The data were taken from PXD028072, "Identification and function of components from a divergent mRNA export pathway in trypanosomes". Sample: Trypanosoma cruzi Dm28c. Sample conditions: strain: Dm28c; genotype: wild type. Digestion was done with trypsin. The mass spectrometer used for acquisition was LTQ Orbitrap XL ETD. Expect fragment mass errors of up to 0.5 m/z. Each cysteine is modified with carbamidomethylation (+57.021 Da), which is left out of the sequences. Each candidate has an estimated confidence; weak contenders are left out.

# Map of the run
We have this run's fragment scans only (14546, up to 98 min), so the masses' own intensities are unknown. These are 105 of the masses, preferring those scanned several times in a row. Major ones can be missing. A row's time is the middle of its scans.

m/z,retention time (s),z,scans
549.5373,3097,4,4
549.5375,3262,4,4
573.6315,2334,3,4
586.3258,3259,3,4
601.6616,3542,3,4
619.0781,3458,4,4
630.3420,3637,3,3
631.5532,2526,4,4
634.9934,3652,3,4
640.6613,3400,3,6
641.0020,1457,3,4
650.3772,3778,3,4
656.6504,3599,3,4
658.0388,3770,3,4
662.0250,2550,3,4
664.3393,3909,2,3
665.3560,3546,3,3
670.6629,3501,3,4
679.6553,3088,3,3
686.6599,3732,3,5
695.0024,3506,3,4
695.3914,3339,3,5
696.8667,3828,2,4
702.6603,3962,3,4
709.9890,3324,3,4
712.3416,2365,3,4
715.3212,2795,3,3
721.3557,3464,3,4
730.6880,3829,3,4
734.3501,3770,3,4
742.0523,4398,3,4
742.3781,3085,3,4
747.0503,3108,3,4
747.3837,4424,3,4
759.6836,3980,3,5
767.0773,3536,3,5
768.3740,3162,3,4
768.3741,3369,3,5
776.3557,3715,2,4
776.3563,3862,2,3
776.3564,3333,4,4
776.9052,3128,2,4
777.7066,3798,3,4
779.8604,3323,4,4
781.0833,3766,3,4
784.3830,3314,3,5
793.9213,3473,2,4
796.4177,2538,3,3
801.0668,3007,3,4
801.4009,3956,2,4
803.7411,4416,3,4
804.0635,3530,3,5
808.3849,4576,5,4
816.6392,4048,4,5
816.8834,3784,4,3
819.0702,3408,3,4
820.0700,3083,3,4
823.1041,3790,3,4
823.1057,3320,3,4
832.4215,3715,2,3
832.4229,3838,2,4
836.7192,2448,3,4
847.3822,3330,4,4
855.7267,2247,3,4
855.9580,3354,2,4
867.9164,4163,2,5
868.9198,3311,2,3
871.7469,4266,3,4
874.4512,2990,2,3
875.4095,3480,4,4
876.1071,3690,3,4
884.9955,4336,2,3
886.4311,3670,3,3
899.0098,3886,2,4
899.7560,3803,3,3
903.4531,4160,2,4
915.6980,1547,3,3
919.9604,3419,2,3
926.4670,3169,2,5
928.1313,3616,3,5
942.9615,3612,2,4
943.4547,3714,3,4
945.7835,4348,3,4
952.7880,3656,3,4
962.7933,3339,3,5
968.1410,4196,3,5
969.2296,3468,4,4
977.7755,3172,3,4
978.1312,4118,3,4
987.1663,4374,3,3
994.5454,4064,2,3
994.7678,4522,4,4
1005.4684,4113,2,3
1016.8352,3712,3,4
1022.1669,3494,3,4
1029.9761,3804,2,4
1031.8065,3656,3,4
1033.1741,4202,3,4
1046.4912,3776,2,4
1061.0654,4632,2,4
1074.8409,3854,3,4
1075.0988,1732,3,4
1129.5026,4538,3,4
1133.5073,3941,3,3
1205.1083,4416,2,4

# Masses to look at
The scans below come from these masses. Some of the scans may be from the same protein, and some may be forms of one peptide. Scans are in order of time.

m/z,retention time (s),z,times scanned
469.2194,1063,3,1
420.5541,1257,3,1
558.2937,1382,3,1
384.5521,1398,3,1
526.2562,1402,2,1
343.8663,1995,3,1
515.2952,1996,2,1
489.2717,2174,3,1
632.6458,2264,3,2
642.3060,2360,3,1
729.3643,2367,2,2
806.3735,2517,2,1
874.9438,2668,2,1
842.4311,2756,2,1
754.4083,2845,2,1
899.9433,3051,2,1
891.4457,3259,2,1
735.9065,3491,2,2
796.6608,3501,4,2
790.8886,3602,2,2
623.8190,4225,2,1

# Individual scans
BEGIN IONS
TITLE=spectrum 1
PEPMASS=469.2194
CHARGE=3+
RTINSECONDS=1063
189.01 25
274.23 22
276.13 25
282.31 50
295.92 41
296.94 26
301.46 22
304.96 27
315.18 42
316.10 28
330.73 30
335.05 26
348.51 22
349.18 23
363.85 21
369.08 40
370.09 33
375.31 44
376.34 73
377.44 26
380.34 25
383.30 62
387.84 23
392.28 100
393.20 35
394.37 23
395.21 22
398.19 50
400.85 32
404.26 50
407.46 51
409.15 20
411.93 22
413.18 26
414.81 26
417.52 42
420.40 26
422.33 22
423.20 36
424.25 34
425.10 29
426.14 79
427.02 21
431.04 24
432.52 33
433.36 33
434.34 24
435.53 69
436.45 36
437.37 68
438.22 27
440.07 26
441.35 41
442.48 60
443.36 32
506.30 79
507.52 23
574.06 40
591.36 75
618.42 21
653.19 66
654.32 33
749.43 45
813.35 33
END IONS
Interpreted peaks: nothing assigned
Leading candidate: none found

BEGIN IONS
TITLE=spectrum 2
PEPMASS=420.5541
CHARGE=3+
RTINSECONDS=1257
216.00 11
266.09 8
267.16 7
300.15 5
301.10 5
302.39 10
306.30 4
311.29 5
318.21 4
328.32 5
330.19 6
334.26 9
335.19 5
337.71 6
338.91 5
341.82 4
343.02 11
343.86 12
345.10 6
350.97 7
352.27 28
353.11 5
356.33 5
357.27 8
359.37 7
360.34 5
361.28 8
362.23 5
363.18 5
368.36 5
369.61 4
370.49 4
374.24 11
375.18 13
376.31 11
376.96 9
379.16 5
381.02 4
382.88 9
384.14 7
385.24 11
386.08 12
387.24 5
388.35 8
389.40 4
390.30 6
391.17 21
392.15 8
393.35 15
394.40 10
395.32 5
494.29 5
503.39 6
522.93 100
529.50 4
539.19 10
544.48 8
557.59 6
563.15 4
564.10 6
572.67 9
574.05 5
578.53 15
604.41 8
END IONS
Interpreted peaks: 374.24: y3, 503.39: y4, 604.41: y5, 352.27: y6 2+, 522.93: y9 2+, 216.00: b2, 357.27: y3-NH3
Leading candidate: NTPEDVTEVKK - 0.95

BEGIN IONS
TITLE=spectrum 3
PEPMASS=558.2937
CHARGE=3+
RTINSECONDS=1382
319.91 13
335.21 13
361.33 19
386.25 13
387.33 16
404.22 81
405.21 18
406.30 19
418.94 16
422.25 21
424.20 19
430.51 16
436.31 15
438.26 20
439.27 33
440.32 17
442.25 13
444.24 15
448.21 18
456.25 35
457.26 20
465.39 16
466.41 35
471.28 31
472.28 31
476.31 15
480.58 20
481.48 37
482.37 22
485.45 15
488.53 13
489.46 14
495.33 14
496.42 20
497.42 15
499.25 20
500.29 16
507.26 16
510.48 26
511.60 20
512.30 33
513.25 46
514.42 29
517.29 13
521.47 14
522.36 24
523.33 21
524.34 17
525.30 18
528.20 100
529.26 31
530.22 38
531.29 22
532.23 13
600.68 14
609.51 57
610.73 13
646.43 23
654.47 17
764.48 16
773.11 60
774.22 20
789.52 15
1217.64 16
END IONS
Interpreted peaks: 517.29: y4, 646.43: y5, 510.48: y8 2+, 1217.64: y10, 609.51: y10 2+, 773.11: y13 2+, 456.25: b4, 654.47: b6, 499.25: y4-H2O, 438.26: b4-H2O, 439.27: b4-NH3
Leading candidate: KNNVPTMNQEELKK - 0.90

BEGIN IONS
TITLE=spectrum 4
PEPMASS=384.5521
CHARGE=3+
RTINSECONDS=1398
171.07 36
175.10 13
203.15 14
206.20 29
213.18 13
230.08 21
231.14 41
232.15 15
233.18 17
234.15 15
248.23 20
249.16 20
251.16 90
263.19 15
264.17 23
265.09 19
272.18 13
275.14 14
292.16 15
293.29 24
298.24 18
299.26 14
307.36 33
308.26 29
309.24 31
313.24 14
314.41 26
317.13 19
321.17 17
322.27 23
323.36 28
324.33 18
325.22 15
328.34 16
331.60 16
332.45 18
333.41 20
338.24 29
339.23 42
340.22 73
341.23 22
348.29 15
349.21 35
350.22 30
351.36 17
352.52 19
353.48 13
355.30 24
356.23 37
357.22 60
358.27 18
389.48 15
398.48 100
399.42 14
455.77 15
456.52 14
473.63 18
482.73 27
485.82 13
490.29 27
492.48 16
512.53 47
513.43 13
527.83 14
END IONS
Interpreted peaks: 490.29: y4, 314.41: y5 2+, 398.48: y7 2+, 455.77: y8 2+, 512.53: y9 2+, 357.22: b3, 263.19: b5 2+, 339.23: b3-H2O, 358.27: b3 13C
Leading candidate: KLDPAHLTEK - 0.90

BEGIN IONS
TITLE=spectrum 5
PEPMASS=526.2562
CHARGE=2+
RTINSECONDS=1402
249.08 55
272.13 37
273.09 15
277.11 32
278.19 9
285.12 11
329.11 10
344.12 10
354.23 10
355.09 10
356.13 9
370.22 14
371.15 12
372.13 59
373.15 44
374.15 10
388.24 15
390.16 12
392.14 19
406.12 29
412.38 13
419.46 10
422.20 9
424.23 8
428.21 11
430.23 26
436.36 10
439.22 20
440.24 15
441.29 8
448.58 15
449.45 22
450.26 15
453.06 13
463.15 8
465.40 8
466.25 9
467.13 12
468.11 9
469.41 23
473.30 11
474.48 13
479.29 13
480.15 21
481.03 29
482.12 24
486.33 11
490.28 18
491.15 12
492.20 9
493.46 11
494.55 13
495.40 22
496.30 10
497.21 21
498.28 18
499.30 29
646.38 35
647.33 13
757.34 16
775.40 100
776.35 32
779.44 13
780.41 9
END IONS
Interpreted peaks: 272.13: y2, 430.23: y4, 646.38: y6, 775.40: y7, 277.11: b2, 406.12: b3, 757.34: y7-H2O, 249.08: a2, 388.24: b3-H2O or y7 2+, 647.33: y6 13C, 776.35: y7 13C
Leading candidate: LYEESGTPR - 0.99

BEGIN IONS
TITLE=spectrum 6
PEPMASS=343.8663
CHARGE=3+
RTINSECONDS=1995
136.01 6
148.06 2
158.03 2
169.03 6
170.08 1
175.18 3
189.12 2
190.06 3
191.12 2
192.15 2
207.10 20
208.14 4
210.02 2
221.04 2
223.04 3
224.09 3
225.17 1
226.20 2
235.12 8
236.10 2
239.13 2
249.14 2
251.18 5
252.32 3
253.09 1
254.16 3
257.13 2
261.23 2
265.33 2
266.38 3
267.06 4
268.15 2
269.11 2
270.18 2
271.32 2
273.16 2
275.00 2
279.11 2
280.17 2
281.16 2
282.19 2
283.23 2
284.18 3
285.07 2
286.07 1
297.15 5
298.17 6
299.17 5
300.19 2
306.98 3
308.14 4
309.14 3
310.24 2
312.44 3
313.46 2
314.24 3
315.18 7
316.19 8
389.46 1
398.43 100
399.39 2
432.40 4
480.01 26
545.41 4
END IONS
Interpreted peaks: 175.18: y1, 432.40: y4, 545.41: y5, 398.43: y7 2+, 480.01: y8 2+, 235.12: b2, 207.10: a2
Leading candidate: AYLHLVGTR - 0.80

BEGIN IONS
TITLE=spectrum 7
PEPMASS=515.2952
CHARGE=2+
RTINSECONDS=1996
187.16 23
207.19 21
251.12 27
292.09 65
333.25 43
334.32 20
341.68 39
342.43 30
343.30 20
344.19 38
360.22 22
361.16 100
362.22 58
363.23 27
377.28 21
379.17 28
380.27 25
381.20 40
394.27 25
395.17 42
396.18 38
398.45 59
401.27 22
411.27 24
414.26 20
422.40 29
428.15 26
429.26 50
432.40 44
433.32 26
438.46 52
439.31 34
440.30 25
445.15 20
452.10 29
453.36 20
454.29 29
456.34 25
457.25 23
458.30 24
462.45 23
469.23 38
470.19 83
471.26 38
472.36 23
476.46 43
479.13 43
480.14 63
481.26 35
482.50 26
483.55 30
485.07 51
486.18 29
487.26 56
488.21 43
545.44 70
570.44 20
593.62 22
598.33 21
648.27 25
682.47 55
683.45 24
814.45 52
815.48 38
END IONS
Interpreted peaks: 333.25: y3, 432.40: y4, 545.44: y5, 682.47: y6, 398.45: y7 2+, 598.33: b5, 414.26: y4-H2O, 207.19: a2, 570.44: a5, 683.45: y6 13C
Leading candidate: AYLHLVGTR - 0.99

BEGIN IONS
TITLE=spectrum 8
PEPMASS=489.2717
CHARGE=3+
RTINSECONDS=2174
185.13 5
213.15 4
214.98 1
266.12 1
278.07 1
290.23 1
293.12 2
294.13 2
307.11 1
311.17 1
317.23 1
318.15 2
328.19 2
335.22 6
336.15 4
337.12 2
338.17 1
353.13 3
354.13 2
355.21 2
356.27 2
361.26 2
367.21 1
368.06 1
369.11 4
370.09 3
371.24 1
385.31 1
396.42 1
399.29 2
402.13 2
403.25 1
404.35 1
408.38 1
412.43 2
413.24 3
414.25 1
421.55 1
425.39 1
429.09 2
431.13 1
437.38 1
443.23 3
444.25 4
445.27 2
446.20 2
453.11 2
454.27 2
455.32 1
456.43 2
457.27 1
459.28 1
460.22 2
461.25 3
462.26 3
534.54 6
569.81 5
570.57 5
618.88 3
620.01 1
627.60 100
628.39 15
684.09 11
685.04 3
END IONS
Interpreted peaks: 534.54: y10 2+, 627.60: y12 2+, 684.09: y13 2+, 213.15: b2
Leading candidate: VLDAGNESHALLVK - 0.99

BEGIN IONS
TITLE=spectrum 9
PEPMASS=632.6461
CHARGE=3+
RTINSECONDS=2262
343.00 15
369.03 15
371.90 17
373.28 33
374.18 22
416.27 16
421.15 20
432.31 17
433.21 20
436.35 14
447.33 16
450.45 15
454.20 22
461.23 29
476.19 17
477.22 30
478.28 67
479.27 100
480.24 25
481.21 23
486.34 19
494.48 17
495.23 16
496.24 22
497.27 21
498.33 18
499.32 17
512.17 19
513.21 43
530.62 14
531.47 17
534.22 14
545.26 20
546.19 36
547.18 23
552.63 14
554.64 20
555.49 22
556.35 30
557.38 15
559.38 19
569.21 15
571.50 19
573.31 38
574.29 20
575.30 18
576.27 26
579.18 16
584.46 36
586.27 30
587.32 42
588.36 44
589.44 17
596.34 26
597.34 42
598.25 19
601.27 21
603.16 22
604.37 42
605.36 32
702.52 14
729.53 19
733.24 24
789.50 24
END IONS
Interpreted peaks: 373.28: y3, 486.34: y4, 573.31: y5, 702.52: y6, 789.50: y7, 584.46: y10 2+, 432.31: b4, 729.53: b7
Leading candidate: VGKFPTVCAM(ox)SESLPEK - 0.99

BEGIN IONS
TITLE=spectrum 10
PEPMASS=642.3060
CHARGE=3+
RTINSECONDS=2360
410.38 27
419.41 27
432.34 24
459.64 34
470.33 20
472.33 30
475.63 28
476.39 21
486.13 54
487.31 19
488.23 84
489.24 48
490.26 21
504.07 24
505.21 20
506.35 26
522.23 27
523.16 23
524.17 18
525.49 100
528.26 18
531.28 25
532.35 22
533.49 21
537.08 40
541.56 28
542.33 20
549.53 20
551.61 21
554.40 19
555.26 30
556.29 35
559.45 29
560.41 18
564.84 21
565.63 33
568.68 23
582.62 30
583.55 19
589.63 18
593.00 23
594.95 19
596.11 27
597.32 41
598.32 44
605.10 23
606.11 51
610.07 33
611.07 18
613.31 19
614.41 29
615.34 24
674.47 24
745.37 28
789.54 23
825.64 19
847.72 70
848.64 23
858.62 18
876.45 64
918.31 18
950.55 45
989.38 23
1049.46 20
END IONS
Interpreted peaks: 472.33: y4, 559.45: y5, 674.47: y6, 789.54: y7, 876.45: y8, 488.23: y9 2+, 419.41: b8 2+, 950.55: b9, 1049.46: b10, 525.49: b10 2+, 825.64: b16 2+
Leading candidate: SASHEMPPLVSDDSPVTR - 0.99

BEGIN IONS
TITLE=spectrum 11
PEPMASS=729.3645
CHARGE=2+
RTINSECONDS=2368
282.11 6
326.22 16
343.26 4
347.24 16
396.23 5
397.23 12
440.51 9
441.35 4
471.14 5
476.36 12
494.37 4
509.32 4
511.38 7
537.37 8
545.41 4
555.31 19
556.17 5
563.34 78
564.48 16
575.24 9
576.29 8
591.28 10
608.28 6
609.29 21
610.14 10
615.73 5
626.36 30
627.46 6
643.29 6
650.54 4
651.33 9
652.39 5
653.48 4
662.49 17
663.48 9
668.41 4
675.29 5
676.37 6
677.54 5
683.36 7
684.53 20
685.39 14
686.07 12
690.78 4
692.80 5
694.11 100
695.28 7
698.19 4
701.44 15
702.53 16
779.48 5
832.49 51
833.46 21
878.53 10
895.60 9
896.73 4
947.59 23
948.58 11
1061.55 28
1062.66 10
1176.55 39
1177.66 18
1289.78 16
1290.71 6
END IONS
Interpreted peaks: 347.24: y3, 476.36: y4, 563.34: y5, 662.49: y6, 832.49: y8, 947.59: y9, 1061.55: y10, 1176.55: y11, 1289.78: y12, 694.11: y13 2+, 282.11: b3, 397.23: b4, 511.38: b5, 626.36: b6, 895.60: b9, 545.41: y5-H2O, 701.44: y7-H2O, 494.37: b5-NH3, 608.28: b6-H2O, 609.29: b6-NH3, 779.48: b8-NH3, 878.53: b9-NH3, 564.48: y5 13C, 610.14: b6-NH3 13C, 627.46: b6 13C, 663.48: y6 13C, 833.46: y8 13C, 896.73: b9 13C, 948.58: y9 13C, 1062.66: y10 13C, 1177.66: y11 13C, 1290.71: y12 13C
Leading candidate: APLDNDIGVSEATR - 0.99

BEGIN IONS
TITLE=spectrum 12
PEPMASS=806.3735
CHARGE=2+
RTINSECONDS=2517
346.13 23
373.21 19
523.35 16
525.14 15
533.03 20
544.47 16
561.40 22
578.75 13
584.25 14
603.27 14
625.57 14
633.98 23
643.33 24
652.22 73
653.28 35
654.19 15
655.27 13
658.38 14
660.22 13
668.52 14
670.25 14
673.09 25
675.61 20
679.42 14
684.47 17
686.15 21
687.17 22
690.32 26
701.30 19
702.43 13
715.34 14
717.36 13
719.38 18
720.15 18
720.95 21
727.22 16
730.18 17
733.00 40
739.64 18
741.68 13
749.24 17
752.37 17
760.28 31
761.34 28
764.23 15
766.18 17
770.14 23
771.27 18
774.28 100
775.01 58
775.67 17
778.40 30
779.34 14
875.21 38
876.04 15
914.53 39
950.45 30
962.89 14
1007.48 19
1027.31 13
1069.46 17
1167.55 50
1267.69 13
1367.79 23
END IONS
Interpreted peaks: 373.21: y3, 1007.48: y9, 1167.55: y10, 584.25: y10 2+, 633.98: y11 2+, 1367.79: y12, 733.00: y13 2+, 346.13: b3, 658.38: b6-H2O, 684.47: y12 2+ or y6-H2O
Leading candidate: FPTVCAM(ox)SESLPEK - 0.98

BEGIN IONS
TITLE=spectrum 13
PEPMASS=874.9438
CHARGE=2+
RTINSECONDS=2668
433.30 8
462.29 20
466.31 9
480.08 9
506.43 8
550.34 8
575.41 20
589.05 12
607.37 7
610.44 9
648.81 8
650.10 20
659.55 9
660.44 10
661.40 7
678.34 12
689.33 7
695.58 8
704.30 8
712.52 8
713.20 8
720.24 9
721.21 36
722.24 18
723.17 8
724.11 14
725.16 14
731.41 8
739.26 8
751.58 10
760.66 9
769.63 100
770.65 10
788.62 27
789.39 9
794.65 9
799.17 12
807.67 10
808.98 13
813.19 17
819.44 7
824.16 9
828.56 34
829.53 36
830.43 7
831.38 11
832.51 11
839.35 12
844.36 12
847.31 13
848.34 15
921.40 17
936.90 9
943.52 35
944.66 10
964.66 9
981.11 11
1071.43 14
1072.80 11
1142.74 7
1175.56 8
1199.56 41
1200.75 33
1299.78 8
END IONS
Interpreted peaks: 462.29: y4, 575.41: y5, 731.41: y7, 828.56: y8, 943.52: y9, 1142.74: y11, 1199.56: y12, 650.10: y13 2+, 550.34: b5, 607.37: b6, 678.34: b7, 921.40: b9, 433.30: b4-H2O, 944.66: y9 13C, 1200.75: y12 13C
Leading candidate: AESYVGAQDPGVISVTR - 0.99

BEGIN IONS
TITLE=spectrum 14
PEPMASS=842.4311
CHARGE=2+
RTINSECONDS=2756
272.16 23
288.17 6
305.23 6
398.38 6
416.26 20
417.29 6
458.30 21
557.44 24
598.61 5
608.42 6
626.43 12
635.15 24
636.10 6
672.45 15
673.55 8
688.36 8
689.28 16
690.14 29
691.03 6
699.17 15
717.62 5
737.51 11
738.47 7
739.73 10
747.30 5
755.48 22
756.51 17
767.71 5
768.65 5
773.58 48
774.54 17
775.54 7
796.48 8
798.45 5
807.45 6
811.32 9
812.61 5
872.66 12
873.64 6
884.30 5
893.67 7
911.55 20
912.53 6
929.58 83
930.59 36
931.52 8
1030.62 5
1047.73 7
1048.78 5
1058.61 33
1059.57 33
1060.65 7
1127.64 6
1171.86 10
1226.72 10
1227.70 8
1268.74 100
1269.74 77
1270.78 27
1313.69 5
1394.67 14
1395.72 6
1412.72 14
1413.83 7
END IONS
Interpreted peaks: 272.16: y2, 458.30: y4, 557.44: y5, 672.45: y6, 773.58: y7, 872.66: y8, 929.58: y9, 1058.61: y10, 1171.86: y11, 1268.74: y12, 635.15: y12 2+, 699.17: y13 2+, 288.17: b3, 416.26: b4, 626.43: b6, 755.48: b7, 911.55: b9, 1127.64: b11, 1226.72: b12, 1313.69: b13, 1412.72: b14, 690.14: y13-H2O 2+, 398.38: b4-H2O, 608.42: b6-H2O, 737.51: b7-H2O, 1394.67: b14-H2O, 417.29: b4 13C, 673.55: y6 13C, 774.54: y7 13C, 873.64: y8 13C, 930.59: y9 13C, 1227.70: b12 13C, 1269.74: y12 13C, 1413.83: b14 13C
Leading candidate: TGEQPIEGVTDVSVPR - 0.99

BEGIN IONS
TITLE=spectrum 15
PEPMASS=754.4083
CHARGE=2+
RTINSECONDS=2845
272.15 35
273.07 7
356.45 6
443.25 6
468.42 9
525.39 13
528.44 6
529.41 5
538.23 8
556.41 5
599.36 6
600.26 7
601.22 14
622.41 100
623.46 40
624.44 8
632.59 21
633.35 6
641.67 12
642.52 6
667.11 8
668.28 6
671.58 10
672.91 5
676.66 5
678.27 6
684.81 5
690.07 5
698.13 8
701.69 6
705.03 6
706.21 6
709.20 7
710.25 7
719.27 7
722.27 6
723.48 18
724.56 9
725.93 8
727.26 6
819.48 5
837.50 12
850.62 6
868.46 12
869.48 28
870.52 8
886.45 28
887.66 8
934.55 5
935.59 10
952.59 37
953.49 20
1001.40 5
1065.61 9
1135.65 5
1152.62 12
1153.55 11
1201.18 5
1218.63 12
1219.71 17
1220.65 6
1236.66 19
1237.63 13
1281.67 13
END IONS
Interpreted peaks: 272.15: y2, 468.42: y4, 525.39: y5, 622.41: y6, 723.48: y7, 837.50: y8, 952.59: y9, 1065.61: y10, 1152.62: y11, 1281.67: y12, 641.67: y12 2+, 698.13: y13 2+, 443.25: b4, 556.41: b5, 671.58: b6, 886.45: b8, 1236.66: b12, 819.48: y8-H2O, 934.55: y9-H2O, 935.59: y9-NH3, 1135.65: y11-NH3, 632.59: y12-H2O 2+, 538.23: b5-H2O, 868.46: b8-H2O, 869.48: b8-NH3, 1218.63: b12-H2O, 1219.71: b12-NH3, 528.44: a5, 623.46: y6 13C, 724.56: y7 13C, 870.52: b8-NH3 13C, 953.49: y9 13C, 1153.55: y11 13C, 1220.65: b12-NH3 13C, 1237.63: b12 13C
Leading candidate: LLESLDNTPGPVPR - 0.99

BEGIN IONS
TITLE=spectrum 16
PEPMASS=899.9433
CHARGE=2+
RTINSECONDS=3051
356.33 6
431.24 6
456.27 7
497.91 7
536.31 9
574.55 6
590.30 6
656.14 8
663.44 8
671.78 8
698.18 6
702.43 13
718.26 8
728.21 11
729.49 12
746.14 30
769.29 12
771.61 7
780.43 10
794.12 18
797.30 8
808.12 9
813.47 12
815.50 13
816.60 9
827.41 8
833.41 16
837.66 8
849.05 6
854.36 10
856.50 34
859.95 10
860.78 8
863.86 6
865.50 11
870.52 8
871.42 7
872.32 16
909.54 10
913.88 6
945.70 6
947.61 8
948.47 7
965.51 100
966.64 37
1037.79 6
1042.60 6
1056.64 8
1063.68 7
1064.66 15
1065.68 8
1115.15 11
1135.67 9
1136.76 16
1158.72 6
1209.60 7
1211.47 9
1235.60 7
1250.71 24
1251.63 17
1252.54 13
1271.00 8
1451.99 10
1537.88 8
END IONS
Interpreted peaks: 590.30: y5, 965.51: y9, 1064.66: y10, 1135.67: y11, 1250.71: y12, 1537.88: y15, 769.29: y15 2+, 663.44: b6, 833.41: b8, 815.50: b8-H2O, 872.32: b9-H2O, 966.64: y9 13C, 1065.68: y10 13C, 1251.63: y12 13C
Leading candidate: M(ox)LSSLDAVGNGFVNTTR isolated at M+1 - 0.90

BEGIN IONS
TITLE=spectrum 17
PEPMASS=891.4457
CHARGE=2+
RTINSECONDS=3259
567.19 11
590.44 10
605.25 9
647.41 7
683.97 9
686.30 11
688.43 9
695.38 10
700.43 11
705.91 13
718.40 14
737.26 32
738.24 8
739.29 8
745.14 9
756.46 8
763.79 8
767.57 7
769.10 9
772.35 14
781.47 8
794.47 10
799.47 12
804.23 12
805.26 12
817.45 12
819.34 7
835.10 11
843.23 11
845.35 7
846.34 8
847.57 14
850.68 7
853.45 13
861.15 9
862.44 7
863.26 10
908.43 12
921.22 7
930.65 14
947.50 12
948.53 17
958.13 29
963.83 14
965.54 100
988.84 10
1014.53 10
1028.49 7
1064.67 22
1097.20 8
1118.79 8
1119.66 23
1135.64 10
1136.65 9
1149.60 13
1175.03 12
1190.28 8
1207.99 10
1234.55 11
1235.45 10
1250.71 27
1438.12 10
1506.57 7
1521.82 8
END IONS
Interpreted peaks: 590.44: y5, 737.26: y6, 794.47: y7, 908.43: y8, 965.54: y9, 1064.67: y10, 1135.64: y11, 1250.71: y12, 647.41: b6, 718.40: b7, 817.45: b8, 947.50: y9-H2O, 948.53: y9-NH3, 700.43: b7-H2O, 799.47: b8-H2O, 1028.49: b11-NH3, 738.24: y6 13C, 1136.65: y11 13C
Leading candidate: MLSSLDAVGNGFVNTTR - 0.99

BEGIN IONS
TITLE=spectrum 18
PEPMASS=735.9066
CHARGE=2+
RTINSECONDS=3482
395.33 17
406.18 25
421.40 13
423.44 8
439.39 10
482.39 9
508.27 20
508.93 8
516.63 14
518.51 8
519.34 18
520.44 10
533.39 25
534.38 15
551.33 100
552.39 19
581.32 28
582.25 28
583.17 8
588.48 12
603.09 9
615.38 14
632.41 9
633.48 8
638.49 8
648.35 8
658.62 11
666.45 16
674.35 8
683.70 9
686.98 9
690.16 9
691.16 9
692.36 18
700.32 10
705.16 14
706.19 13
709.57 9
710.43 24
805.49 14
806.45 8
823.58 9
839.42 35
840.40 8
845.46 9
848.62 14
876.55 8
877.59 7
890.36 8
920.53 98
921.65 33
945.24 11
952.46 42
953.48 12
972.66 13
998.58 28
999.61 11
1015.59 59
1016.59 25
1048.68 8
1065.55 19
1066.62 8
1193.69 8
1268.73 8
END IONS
Interpreted peaks: 423.44: y3, 551.33: y4, 666.45: y5, 439.39: b4, 805.49: b7, 920.53: b8, 1048.68: b9, 406.18: y3-NH3, 533.39: y4-H2O, 648.35: y5-H2O, 1015.59: y8-NH3, 421.40: b4-H2O, 518.51: b5-H2O, 519.34: b5-NH3, 632.41: b6-NH3, 552.39: y4 13C, 806.45: b7 13C, 921.65: b8 13C, 1016.59: y8-NH3 13C
Leading candidate: (pyro)-QLLTPLRDQFTR - 0.70

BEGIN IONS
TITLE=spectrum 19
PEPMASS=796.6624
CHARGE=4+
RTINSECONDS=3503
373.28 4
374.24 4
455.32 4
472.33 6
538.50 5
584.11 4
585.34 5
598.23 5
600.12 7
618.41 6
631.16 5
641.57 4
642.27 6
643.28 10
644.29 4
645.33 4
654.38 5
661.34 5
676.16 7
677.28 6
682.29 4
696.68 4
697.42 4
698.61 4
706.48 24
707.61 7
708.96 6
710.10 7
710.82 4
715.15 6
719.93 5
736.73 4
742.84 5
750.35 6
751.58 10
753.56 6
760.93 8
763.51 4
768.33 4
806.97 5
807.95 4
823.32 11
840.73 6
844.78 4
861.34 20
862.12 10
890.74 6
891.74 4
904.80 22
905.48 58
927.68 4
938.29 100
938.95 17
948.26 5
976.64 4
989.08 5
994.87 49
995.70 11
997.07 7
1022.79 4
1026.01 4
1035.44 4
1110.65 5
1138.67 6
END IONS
Interpreted peaks: nothing assigned
Leading candidate: unidentified

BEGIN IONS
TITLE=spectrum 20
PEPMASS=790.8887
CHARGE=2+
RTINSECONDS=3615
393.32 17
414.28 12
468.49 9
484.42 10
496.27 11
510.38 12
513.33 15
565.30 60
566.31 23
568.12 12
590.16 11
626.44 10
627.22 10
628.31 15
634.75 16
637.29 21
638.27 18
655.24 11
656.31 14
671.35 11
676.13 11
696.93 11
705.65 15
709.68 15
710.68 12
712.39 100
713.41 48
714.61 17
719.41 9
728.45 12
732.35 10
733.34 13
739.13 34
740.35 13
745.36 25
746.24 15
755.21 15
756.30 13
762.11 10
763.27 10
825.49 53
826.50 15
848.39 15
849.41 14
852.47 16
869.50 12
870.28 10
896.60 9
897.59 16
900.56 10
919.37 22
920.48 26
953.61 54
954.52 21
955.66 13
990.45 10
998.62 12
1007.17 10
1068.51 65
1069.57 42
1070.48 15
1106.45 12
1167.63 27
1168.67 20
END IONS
Interpreted peaks: 393.32: y3, 565.30: y5, 712.39: y6, 825.49: y7, 896.60: y8, 953.61: y9, 1068.51: y10, 1167.63: y11, 414.28: b4, 513.33: b5, 628.31: b6, 869.50: b9, 496.27: b5-NH3, 852.47: b9-NH3, 998.62: b10-H2O, 566.31: y5 13C, 713.41: y6 13C, 826.50: y7 13C, 954.52: y9 13C, 1069.57: y10 13C, 1168.67: y11 13C
Leading candidate: LGNEVDGAIFGDAFR - 0.99

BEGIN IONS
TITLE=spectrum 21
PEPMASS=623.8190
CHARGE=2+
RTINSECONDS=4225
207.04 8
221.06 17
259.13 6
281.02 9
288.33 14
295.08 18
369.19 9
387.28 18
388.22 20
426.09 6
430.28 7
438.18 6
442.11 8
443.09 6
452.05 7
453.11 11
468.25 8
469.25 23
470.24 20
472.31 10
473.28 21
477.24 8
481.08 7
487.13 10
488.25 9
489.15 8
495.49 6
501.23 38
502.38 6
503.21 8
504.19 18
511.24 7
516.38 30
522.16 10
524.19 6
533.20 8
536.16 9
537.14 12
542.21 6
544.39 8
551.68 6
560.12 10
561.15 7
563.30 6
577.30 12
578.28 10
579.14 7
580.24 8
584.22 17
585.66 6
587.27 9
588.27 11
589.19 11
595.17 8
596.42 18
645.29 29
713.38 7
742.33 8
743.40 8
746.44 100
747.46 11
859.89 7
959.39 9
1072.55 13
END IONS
Interpreted peaks: 288.33: y2, 387.28: y3, 516.38: y4, 645.29: y5, 746.44: y6, 430.28: y7 2+, 259.13: b2, 388.22: b3, 501.23: b4, 959.39: b8, 1072.55: b9, 584.22: b5-H2O, 713.38: b6-H2O, 473.28: a4, 502.38: b4 13C, 747.46: y6 13C
Leading candidate: (pyro)-QFEITEEVLR - 0.99

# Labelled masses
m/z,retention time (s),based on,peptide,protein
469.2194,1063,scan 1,unlabelled,-
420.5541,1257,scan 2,NTPEDVTEVKK,BAR domain-containing protein (A0A2V2X8S6)
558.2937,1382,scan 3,KNNVPTMNQEELKK,Ribosomal protein (A0A2V2UPW5)
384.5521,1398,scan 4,KLDPAHLTEK,Transaldolase (V5BHK0)
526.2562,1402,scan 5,LYEESGTPR,Transaldolase (V5BHK0)
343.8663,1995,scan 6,AYLHLVGTR (uncertain),"40S ribosomal protein S6 (V5B8X2), if the peptide is right"
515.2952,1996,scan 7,AYLHLVGTR,40S ribosomal protein S6 (V5B8X2)
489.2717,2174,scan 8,VLDAGNESHALLVK,BAR domain-containing protein (A0A2V2X8S6)
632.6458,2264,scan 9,VGKFPTVCAM(ox)SESLPEK,Ribosomal protein (A0A2V2UPW5)
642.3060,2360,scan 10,SASHEMPPLVSDDSPVTR,BAR domain-containing protein (A0A2V2X8S6)
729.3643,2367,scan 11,APLDNDIGVSEATR,lacZ
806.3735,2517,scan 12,FPTVCAM(ox)SESLPEK,Ribosomal protein (A0A2V2UPW5)
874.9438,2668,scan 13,AESYVGAQDPGVISVTR,Transaldolase (V5BHK0)
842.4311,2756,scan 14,TGEQPIEGVTDVSVPR,40S ribosomal protein S6 (V5B8X2)
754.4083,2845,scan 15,LLESLDNTPGPVPR,Transaldolase (V5BHK0)
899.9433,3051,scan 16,M(ox)LSSLDAVGNGFVNTTR isolated at M+1,BAR domain-containing protein (A0A2V2X8S6)
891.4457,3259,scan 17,MLSSLDAVGNGFVNTTR,BAR domain-containing protein (A0A2V2X8S6)
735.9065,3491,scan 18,(pyro)-QLLTPLRDQFTR (uncertain),"lacZ, if the peptide is right"
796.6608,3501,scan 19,unlabelled,-
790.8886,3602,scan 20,LGNEVDGAIFGDAFR,40S ribosomal protein S6 (V5B8X2)
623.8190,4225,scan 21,(pyro)-QFEITEEVLR,40S ribosomal protein S6 (V5B8X2)

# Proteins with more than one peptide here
- Scans 2, 8, 10, 16 and 17: 4 peptides of BAR domain-containing protein (C3747_21g141, A0A2V2X8S6). These scans cover residues 6-16, 45-61, 131-144 and 251-268 of its 364 residues.
- Scans 3, 9 and 12: 3 peptides of Ribosomal protein (C4B63_132g76, A0A2V2UPW5). These scans cover residues 76-89 and 128-144 of its 214 residues.
- Scans 4, 5, 13 and 15: 4 peptides of Transaldolase (TCDM_08056, V5BHK0). These scans cover residues 128-136, 204-220 and 260-283 of its 331 residues.
- Scans 7, 14, 20 and 21: 4 peptides of 40S ribosomal protein S6 (TCDM_07959, V5B8X2). These scans cover residues 15-24, 33-47, 119-134 and 211-219 of its 250 residues. Scan 6 may belong here too.